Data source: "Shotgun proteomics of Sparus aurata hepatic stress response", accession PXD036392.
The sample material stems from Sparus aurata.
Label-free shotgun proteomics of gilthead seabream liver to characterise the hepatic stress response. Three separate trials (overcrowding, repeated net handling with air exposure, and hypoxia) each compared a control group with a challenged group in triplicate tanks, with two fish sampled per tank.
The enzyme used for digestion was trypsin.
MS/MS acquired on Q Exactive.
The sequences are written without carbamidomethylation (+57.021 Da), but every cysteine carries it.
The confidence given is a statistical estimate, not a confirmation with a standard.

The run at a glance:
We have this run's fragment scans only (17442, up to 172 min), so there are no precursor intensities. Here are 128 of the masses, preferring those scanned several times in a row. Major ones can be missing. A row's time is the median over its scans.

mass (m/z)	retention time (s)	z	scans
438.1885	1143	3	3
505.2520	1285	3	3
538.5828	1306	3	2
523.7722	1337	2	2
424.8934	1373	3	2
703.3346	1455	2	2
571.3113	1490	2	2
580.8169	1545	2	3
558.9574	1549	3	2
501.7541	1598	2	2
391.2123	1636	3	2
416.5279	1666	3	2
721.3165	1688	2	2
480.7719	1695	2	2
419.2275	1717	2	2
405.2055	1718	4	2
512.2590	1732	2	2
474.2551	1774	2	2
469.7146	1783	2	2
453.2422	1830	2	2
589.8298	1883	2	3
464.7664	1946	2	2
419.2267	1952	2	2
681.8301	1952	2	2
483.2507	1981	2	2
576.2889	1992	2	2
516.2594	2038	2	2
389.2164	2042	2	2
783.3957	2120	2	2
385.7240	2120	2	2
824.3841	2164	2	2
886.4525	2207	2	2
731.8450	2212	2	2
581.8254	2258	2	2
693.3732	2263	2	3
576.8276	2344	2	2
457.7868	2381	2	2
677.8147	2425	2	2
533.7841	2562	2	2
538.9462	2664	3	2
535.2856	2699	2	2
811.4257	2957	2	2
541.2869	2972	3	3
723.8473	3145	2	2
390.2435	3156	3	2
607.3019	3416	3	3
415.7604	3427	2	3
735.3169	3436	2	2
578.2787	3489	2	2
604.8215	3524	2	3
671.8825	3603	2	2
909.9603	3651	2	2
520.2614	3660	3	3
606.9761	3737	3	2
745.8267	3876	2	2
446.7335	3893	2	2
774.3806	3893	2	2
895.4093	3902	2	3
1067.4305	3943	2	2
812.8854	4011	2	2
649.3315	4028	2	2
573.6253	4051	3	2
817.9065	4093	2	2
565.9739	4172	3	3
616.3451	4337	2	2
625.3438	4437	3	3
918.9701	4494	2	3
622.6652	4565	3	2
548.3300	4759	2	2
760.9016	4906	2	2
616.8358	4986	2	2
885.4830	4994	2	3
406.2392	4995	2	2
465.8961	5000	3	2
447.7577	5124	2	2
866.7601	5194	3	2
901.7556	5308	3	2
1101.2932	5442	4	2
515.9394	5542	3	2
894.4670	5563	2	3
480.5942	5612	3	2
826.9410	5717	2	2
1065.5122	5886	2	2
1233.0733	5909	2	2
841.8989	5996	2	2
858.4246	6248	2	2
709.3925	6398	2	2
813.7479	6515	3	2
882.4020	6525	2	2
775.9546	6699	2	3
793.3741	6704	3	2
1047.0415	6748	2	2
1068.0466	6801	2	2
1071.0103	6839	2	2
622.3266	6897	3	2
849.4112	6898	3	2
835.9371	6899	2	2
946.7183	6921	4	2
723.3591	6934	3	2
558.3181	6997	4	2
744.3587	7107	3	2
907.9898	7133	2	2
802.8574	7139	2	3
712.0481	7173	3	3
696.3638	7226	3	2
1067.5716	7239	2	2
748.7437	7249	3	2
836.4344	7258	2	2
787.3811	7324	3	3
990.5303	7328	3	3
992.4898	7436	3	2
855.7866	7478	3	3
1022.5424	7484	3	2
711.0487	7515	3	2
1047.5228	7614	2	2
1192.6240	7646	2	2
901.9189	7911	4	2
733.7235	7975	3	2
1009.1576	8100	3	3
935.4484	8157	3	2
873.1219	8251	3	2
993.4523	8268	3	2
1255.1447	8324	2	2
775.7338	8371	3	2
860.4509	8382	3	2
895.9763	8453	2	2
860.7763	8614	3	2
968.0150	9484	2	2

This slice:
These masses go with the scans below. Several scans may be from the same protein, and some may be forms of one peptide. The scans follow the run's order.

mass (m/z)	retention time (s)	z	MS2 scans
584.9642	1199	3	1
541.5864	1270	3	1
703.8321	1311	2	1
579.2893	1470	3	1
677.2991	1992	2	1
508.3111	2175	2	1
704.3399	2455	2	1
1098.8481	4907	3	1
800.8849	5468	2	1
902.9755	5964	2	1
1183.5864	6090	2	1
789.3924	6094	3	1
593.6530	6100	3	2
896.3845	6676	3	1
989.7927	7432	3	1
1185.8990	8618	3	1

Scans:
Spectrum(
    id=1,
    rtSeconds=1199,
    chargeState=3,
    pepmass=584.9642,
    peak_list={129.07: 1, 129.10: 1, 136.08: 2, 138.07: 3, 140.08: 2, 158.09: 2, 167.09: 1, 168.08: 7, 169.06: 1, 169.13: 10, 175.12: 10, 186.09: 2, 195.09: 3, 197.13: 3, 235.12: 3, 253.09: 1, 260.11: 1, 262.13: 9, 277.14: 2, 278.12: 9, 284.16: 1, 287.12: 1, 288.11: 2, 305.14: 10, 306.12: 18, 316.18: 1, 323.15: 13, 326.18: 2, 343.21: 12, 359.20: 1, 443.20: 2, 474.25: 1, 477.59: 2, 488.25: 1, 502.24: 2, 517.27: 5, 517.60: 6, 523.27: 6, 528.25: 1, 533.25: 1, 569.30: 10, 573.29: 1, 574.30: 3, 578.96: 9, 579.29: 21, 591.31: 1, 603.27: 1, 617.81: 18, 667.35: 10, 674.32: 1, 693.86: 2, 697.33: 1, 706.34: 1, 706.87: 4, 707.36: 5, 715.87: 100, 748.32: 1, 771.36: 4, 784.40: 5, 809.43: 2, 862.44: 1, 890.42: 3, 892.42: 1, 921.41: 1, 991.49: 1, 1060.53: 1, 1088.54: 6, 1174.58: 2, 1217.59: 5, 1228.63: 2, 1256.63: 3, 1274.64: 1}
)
Fragment annotation: 136.08 is immonium Y, 158.09 is a2, 167.09 is internal GH-CO, 168.08 is b2-H2O, 169.06 is b2-NH3, 169.13 is internal PV-CO, 175.12 is y1, 186.09 is b2, 195.09 is internal GH, 197.13 is internal PV, 235.12 is internal HP, 284.16 is internal PVS, 305.14 is b3-H2O, 306.12 is b3-NH3, 323.15 is b3, 326.18 is y3-NH3, 343.21 is y3, 477.59 is y13^3, 502.24 is b5-NH3, 523.27 is y14^3, 569.30 is y5, 574.30 is y10^2, 578.96 is p-H2O^3, 579.29 is p-NH3^3, 617.81 is y11^2, 667.35 is y12^2, 697.33 is b13-NH3^2, 706.87 is y13-H2O^2, 707.36 is y13-NH3^2, 715.87 is y13^2, 784.40 is y14^2, 809.43 is y7-NH3, 1217.59 is y11-NH3
Best candidate: QGHPVSGTYTRPEPAR
Confidence: 99%
Lower-ranked matches: none
Protein: Sulfurtransferase (LOC115576048, A0A671WIK7)

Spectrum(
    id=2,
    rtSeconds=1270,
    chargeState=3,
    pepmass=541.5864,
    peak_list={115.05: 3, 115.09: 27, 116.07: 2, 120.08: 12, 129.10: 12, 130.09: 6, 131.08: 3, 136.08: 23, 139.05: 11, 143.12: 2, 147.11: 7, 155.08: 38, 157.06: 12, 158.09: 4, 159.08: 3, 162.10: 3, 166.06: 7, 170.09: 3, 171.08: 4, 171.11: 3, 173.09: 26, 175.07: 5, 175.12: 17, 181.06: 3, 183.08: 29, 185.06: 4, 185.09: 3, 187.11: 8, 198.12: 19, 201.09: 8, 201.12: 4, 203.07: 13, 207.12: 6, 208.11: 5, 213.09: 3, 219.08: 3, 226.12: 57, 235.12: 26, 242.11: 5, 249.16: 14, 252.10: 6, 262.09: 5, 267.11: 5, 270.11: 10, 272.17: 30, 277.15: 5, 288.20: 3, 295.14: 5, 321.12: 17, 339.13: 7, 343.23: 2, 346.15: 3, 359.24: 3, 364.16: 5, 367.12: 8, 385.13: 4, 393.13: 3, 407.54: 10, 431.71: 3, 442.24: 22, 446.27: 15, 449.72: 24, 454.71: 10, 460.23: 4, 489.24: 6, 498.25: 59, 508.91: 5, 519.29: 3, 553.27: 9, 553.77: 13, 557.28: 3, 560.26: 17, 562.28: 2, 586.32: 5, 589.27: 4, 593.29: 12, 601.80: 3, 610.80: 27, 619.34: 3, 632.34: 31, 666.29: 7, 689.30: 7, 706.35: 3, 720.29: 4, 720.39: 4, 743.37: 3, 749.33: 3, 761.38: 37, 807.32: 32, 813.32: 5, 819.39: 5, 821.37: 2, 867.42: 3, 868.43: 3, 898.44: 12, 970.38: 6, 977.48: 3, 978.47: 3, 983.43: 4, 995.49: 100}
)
Fragment annotation: 131.08 is internal AS-CO, 158.09 is y1-NH3, 159.08 is internal AS, 173.09 is a2, 175.07 is internal SD-CO, 175.12 is y1, 183.08 is b2-H2O, 185.06 is internal SD-H2O, 185.09 is internal DP-CO, 198.12 is internal PQ-CO, 201.09 is b2, 203.07 is internal SD, 207.12 is internal PH-CO, 213.09 is internal DP, 226.12 is internal PQ, 235.12 is internal PH, 267.11 is internal HE, 270.11 is b3-H2O, 288.20 is y2, 346.15 is internal PHE-H2O, 359.24 is y3, 364.16 is internal PHE, 385.13 is b4-H2O, 446.27 is y4, 449.72 is y8^2, 460.23 is internal PQPH, 489.24 is y9-H2O^2, 498.25 is y9^2, 553.27 is y10-H2O^2, 553.77 is y10-NH3^2, 562.28 is y10^2, 589.27 is internal PQPHE, 601.80 is y11-H2O^2, 610.80 is y11^2, 632.34 is y6, 743.37 is y7-H2O, 761.38 is y7, 898.44 is y8, 977.48 is y9-H2O, 978.47 is y9-NH3, 995.49 is y9
Best candidate: EASDPQPHEGESALR
Confidence: 99%
Lower-ranked matches: none
Protein: F-actin-capping protein subunit alpha (capza1a, A0A671TFN8)

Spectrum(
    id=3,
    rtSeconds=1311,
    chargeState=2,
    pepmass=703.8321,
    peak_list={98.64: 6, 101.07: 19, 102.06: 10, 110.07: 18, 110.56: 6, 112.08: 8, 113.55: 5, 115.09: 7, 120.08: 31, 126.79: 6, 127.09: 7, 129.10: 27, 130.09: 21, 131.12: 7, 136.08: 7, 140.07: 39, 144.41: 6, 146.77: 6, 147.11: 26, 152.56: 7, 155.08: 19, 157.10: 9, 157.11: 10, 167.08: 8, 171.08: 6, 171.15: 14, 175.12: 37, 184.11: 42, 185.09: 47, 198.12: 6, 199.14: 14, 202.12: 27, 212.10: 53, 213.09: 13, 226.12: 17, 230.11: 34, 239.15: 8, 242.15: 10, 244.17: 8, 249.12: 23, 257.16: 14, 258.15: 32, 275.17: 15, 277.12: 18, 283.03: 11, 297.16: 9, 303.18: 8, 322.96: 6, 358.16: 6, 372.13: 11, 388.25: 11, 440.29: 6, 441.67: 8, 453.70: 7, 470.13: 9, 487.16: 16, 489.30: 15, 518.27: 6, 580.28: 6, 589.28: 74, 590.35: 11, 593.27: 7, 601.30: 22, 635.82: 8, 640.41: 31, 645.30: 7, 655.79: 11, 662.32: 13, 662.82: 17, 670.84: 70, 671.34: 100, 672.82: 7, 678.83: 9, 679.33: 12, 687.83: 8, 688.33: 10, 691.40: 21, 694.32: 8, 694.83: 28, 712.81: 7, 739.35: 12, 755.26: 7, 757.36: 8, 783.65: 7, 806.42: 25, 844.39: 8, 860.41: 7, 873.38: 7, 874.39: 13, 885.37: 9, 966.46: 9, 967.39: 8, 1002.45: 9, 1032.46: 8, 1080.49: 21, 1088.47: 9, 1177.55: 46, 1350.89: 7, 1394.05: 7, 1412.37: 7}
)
Fragment annotation: 101.07 is a1, 129.10 is y1-H2O, 130.09 is y1-NH3, 147.11 is y1, 202.12 is a2, 212.10 is b2-H2O, 213.09 is b2-NH3, 230.11 is b2, 257.16 is y2-H2O, 258.15 is y2-NH3, 275.17 is y2, 372.13 is internal PNC, 388.25 is y3, 487.16 is internal PNCD, 489.30 is y4, 589.28 is y10^2, 590.35 is y5, 691.40 is y6, 694.83 is p-H2O^2, 806.42 is y7, 966.46 is y8, 1080.49 is y9, 1177.55 is y10
Best candidate: QTPNCDTTTLQK
Confidence: 99%
Lower-ranked matches: none
Protein: Complement C3-like (LOC115582857, A0A671YR33)

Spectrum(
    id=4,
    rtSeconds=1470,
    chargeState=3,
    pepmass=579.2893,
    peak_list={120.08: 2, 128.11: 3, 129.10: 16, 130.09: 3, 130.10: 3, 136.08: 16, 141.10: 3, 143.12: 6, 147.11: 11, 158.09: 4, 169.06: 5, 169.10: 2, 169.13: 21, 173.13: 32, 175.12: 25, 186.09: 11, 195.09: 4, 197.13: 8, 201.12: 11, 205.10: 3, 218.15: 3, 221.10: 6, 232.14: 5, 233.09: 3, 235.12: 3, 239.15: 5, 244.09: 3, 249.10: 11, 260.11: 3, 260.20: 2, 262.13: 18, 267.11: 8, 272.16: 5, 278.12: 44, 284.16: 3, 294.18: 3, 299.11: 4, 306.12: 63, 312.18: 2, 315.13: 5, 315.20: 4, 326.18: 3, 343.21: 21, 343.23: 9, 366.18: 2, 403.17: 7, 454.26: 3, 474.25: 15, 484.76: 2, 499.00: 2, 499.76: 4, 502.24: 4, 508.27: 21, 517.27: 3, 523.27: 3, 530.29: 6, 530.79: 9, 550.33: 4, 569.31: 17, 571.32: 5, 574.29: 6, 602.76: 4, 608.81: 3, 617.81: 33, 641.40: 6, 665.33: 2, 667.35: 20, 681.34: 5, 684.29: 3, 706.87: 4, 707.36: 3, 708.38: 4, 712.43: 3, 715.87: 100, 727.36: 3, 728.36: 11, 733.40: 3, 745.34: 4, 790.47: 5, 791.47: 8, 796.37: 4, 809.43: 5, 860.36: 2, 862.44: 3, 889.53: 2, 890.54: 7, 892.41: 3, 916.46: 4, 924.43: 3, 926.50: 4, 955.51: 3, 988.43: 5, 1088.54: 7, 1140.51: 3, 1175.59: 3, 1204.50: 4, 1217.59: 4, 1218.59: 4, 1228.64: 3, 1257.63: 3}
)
Compared with scan 1, the neutral mass is about 17.02 Da lighter. Shared peaks include that scan's y1, y3, y5, y10^2, y11^2, y12^2, y13^2 and y14^3. Shifted by that mass: scan 1's b2 to 169.06, b3 to 306.12.
Fragment annotation: 136.08 is immonium Y, 141.10 is internal PA-CO, 158.09 is y1-NH3, 169.06 is b2, 169.10 is internal PA, 169.13 is internal PV-CO, 175.12 is y1, 195.09 is internal GH, 197.13 is internal PV, 235.12 is internal HP, 278.12 is a3, 284.16 is internal PVS, 306.12 is b3, 326.18 is y3-NH3, 343.21 is y3, 403.17 is b4, 474.25 is a5, 502.24 is b5, 523.27 is y14^3, 569.31 is y5, 574.29 is y10^2, 608.81 is y11-H2O^2, 617.81 is y11^2, 667.35 is y12^2, 706.87 is y13-H2O^2, 707.36 is y13-NH3^2, 708.38 is y6-NH3, 715.87 is y13^2, 809.43 is y7-NH3, 1217.59 is y11-NH3, 1218.59 is y11-NH3 M+1
Best candidate: [-17.0265]-QGHPVSGTYTRPEPAR
Confidence: 99%
Lower-ranked matches: none
Protein: Sulfurtransferase (LOC115576048, A0A671WIK7)
Apparently also in the isolation window: TVAVYSEQDTGQM[+15.9949]HR [z=3] - 201.12 is b2, 272.16 is b3, 312.18 is y2, 745.34 is y6, 988.43 is y8, 1204.50 is y10

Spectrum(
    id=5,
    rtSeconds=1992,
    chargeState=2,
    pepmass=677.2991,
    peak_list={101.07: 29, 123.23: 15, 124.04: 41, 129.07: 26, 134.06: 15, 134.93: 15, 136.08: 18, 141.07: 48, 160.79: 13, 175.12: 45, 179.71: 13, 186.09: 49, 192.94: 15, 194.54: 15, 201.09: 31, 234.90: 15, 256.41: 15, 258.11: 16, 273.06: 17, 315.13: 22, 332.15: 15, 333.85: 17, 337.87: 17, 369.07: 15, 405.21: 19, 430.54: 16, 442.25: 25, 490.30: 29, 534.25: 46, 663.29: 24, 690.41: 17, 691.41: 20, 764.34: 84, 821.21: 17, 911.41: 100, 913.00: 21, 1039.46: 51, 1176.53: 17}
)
Fragment annotation: 101.07 is immonium Q, 129.07 is internal GA, 175.12 is y1, 186.09 is b3, 201.09 is internal AE, 258.11 is internal EQ, 315.13 is b4, 405.21 is y3, 534.25 is y4, 663.29 is y5, 764.34 is y6, 911.41 is y7, 1039.46 is y8
Best candidate: GGAEQFTEETER
Confidence: 99%
Lower-ranked matches: none
Protein: T-complex protein 1 subunit eta (CCT7, A0A671TU70)

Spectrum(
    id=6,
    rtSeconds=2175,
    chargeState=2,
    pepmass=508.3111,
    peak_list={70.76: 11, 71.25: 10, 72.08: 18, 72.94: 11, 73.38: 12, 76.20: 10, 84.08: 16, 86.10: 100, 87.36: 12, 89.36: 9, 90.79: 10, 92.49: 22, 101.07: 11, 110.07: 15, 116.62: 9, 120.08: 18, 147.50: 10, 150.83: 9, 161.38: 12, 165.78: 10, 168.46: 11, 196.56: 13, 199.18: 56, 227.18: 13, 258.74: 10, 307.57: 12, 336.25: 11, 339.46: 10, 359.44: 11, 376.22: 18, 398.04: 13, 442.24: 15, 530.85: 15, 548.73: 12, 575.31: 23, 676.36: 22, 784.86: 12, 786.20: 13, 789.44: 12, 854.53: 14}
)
Fragment annotation: 84.08 is immonium K-NH3, 86.10 is immonium L/I, 101.07 is immonium Q, 199.18 is a2, 227.18 is b2, 376.22 is y3, 575.31 is y5, 676.36 is y6, 789.44 is y7
Best candidate: LLITAQTQK
Confidence: 99%
Lower-ranked matches: none
Protein: Erlin-1 (ERLIN1, A0A671YGU3)

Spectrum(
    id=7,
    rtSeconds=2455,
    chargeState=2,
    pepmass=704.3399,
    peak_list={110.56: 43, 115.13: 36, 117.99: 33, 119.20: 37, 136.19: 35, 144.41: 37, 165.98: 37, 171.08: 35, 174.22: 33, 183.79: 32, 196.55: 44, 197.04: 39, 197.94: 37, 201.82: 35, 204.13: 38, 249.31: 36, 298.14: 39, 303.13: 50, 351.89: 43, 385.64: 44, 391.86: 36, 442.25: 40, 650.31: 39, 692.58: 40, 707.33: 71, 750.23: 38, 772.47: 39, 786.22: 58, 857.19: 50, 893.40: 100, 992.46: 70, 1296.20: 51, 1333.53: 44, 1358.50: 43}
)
Fragment annotation: 171.08 is b2-H2O, 303.13 is b4, 650.31 is y5, 707.33 is y6, 893.40 is y8, 992.46 is y9
Best candidate: TSGGLVDAGPDYQK
Confidence: 90%
Lower-ranked matches: none
Protein: ATP synthase-coupling factor 6, mitochondrial (ATP5J, A0A2D1CM77)

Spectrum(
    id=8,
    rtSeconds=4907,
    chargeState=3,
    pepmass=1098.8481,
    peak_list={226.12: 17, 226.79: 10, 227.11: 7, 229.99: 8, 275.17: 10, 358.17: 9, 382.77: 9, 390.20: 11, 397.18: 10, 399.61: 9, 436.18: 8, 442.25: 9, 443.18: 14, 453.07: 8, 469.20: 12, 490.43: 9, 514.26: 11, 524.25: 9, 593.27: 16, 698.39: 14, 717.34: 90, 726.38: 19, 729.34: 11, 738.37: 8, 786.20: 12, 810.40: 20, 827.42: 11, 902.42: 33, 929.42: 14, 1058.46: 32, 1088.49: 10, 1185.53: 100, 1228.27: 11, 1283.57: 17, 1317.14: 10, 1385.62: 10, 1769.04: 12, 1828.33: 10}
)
Fragment annotation: 226.12 is internal PQ, 275.17 is y3, 390.20 is y4, 397.18 is b4-H2O, 443.18 is internal PTED, 469.20 is internal PADGQ, 514.26 is b5, 593.27 is y12^2, 698.39 is b7, 717.34 is y7, 810.40 is b8-NH3, 827.42 is b8, 902.42 is y9, 1088.49 is y11, 1185.53 is y12, 1385.62 is y14
Best candidate: NVNSVIAEPQPGTSLASDEAEPADGQPTEDAGK
Confidence: 90%
Lower-ranked matches: none
Protein: Zgc:153675 (zgc:153675, A0A671XZS8)

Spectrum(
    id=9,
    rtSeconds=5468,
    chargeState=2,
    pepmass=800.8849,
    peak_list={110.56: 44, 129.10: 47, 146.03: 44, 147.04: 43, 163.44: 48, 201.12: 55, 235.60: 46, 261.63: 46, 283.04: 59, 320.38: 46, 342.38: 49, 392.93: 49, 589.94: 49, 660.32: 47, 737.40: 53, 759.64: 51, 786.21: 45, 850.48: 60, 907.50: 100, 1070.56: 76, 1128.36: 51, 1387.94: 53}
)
Fragment annotation: 737.40 is y7, 850.48 is y8, 907.50 is y9, 1070.56 is y10
Best candidate: ANDTEYGLASGVFTR
Confidence: 90%
Lower-ranked matches: none
Protein: 10-formyltetrahydrofolate dehydrogenase (ALDH1L2, A0A671WGF7)

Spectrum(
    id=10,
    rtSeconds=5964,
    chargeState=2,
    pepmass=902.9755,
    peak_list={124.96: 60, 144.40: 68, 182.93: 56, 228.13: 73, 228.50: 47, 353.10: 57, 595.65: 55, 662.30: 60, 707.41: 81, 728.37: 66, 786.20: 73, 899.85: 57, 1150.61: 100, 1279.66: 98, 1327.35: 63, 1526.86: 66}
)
Fragment annotation: 228.13 is b2, 707.41 is y7, 1150.61 is y11, 1279.66 is y12
Best candidate: VQGGALEDSQLVSGVAFK
Confidence: 60%
Lower-ranked matches: none
Protein: T-complex protein 1 subunit eta (CCT7, A0A671TU70), if the peptide is right

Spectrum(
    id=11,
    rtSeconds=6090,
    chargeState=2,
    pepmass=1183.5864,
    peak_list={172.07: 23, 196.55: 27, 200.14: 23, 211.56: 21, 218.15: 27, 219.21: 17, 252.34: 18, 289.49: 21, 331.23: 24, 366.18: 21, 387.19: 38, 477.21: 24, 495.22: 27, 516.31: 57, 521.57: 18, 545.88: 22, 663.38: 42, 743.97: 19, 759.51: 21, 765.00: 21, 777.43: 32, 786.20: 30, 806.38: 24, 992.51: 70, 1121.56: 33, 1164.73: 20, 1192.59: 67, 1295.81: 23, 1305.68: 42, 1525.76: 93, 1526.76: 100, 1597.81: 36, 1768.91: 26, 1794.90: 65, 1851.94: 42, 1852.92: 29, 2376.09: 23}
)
Fragment annotation: 200.14 is y2-H2O, 218.15 is y2, 331.23 is y3, 387.19 is b4, 477.21 is internal SQNF, 516.31 is y5, 663.38 is y6, 777.43 is y7, 992.51 is y9, 1121.56 is y10, 1192.59 is y11, 1305.68 is y12, 1525.76 is y14, 1526.76 is y14 M+1, 1794.90 is y17, 1851.94 is y18
Best candidate: TGVEQGPTAGYLAESQNFGQLAK
Confidence: 99%
Lower-ranked matches: none
Protein: Trifunctional enzyme subunit alpha, mitochondrial (HADHA, A0A671Z208)

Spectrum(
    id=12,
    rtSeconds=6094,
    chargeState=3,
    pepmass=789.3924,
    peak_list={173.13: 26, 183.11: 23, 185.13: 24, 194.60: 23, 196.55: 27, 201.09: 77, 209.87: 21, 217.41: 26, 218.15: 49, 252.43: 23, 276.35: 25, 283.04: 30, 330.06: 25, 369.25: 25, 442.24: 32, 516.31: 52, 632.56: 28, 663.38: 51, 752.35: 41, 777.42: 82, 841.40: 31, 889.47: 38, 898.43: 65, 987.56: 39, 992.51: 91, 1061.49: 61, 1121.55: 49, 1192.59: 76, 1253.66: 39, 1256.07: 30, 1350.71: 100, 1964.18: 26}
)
Same neutral mass as scan 11, at another charge and at about the same time. The peaks in common include that scan's y2, y5, y6, y7, y9, y10 and y11.
Fragment annotation: 185.13 is internal LA, 201.09 is internal AE, 218.15 is y2, 516.31 is y5, 663.38 is y6, 752.35 is b8-H2O, 777.42 is y7, 841.40 is b9, 898.43 is b10, 992.51 is y9, 1061.49 is b11, 1121.55 is y10, 1192.59 is y11
Best candidate: TGVEQGPTAGYLAESQNFGQLAK
Confidence: 90%
Lower-ranked matches: none
Protein: Trifunctional enzyme subunit alpha, mitochondrial (HADHA, A0A671Z208)

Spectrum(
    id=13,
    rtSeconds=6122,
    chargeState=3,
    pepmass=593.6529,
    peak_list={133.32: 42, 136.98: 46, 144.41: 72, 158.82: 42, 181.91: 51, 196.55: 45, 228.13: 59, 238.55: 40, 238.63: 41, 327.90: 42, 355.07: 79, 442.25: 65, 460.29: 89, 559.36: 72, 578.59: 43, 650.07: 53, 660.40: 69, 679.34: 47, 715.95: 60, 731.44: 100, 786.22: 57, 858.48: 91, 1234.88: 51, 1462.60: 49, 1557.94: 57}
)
Fragment annotation: 238.63 is b4^2, 460.29 is y4, 559.36 is y5, 660.40 is y6, 731.44 is y7
Best candidate: KYSPQEIAMATVTALR
Confidence: 55%
Lower-ranked matches: KFTPQEVAM[+15.9949]ATVTALR [35%]
More than one sequence is compatible with the scan.
Protein: Fructose-bisphosphate aldolase (ALDOA, A0A671VEZ0), if the peptide is right

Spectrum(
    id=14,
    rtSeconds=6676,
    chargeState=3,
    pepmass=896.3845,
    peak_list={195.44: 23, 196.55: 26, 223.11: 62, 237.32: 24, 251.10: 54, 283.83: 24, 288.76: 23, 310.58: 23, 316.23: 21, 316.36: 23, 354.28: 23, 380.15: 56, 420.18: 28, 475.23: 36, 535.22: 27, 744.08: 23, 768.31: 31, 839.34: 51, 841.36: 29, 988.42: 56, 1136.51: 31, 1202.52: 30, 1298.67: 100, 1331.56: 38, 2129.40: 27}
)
Fragment annotation: 380.15 is internal DTY, 420.18 is b9^2, 535.22 is b11^2, 768.31 is b8, 839.34 is b9, 841.36 is y7, 988.42 is y8, 1202.52 is y10, 1331.56 is y11
Best candidate: HQN[+0.9840]GGAMAAETSTVEDVFDDTYAEK
Confidence: 85%
Lower-ranked matches: none
Protein: stearoyl-CoA 9-desaturase (SCD1b, J7HGT0)

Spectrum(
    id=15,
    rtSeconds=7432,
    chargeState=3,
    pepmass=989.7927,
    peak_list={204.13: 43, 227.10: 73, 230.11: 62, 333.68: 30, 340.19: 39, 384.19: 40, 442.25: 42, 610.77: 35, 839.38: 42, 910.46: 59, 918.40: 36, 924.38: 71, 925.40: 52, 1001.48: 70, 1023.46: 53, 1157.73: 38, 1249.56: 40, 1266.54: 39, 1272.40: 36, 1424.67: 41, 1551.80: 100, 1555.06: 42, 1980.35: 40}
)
Fragment annotation: 204.13 is y2, 340.19 is internal PEL, 839.38 is b7, 924.38 is y8, 1023.46 is b9, 1249.56 is b11, 1266.54 is y11
Best candidate: NNFHPTQPSPEPELINEVFDDDIDGK
Confidence: 60%
Lower-ranked matches: none
Protein: Protein scribble homolog (SCRIB, A0A671XTL8), if the peptide is right

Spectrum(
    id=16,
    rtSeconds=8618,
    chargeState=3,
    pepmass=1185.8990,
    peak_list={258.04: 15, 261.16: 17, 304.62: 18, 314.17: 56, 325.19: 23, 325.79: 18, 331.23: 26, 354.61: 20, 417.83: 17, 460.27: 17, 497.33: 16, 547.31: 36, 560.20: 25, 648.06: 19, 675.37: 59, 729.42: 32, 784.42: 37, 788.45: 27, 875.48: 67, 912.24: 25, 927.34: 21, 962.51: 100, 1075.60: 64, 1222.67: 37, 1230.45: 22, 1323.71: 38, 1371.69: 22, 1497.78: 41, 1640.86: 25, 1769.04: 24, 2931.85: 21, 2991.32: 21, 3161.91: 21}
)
Fragment annotation: 261.16 is internal FL, 314.17 is b3, 331.23 is y3, 460.27 is y4, 547.31 is y5, 560.20 is internal PMDTD, 675.37 is y6, 784.42 is b7, 788.45 is y7, 875.48 is y8, 962.51 is y9, 1075.60 is y10, 1222.67 is y11, 1323.71 is y12, 1497.78 is y14
Best candidate: IAELQTQLTEDEPMDTDQSSTFLSSIQSEIAK
Confidence: 90%
Lower-ranked matches: none
Protein: Ubiquitin carboxyl-terminal hydrolase (UCHL5, A0A671VQX5)

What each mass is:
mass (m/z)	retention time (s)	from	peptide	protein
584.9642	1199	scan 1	QGHPVSGTYTRPEPAR	Sulfurtransferase (A0A671WIK7)
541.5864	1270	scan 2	EASDPQPHEGESALR	capza1a
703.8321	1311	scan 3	QTPNCDTTTLQK	Complement C3-like (A0A671YR33)
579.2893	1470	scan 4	[-17.0265]-QGHPVSGTYTRPEPAR	Sulfurtransferase (A0A671WIK7)
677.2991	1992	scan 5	GGAEQFTEETER	CCT7
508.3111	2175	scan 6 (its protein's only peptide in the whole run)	LLITAQTQK	ERLIN1 (rests on one peptide)
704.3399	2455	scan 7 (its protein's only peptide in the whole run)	TSGGLVDAGPDYQK	ATP5J (rests on one peptide)
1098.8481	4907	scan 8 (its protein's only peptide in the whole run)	NVNSVIAEPQPGTSLASDEAEPADGQPTEDAGK	Zgc:153675 (A0A671XZS8) (rests on one peptide)
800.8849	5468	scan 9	ANDTEYGLASGVFTR	ALDH1L2
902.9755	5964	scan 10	VQGGALEDSQLVSGVAFK (uncertain)	CCT7, if the peptide is right
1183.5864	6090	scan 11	TGVEQGPTAGYLAESQNFGQLAK	HADHA
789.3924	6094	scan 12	TGVEQGPTAGYLAESQNFGQLAK	HADHA
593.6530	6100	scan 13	KYSPQEIAMATVTALR (uncertain)	ALDOA, if the peptide is right
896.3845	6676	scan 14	HQN[+0.9840]GGAMAAETSTVEDVFDDTYAEK	SCD1b
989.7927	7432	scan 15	NNFHPTQPSPEPELINEVFDDDIDGK (uncertain)	SCRIB, if the peptide is right
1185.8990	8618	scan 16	IAELQTQLTEDEPMDTDQSSTFLSSIQSEIAK	UCHL5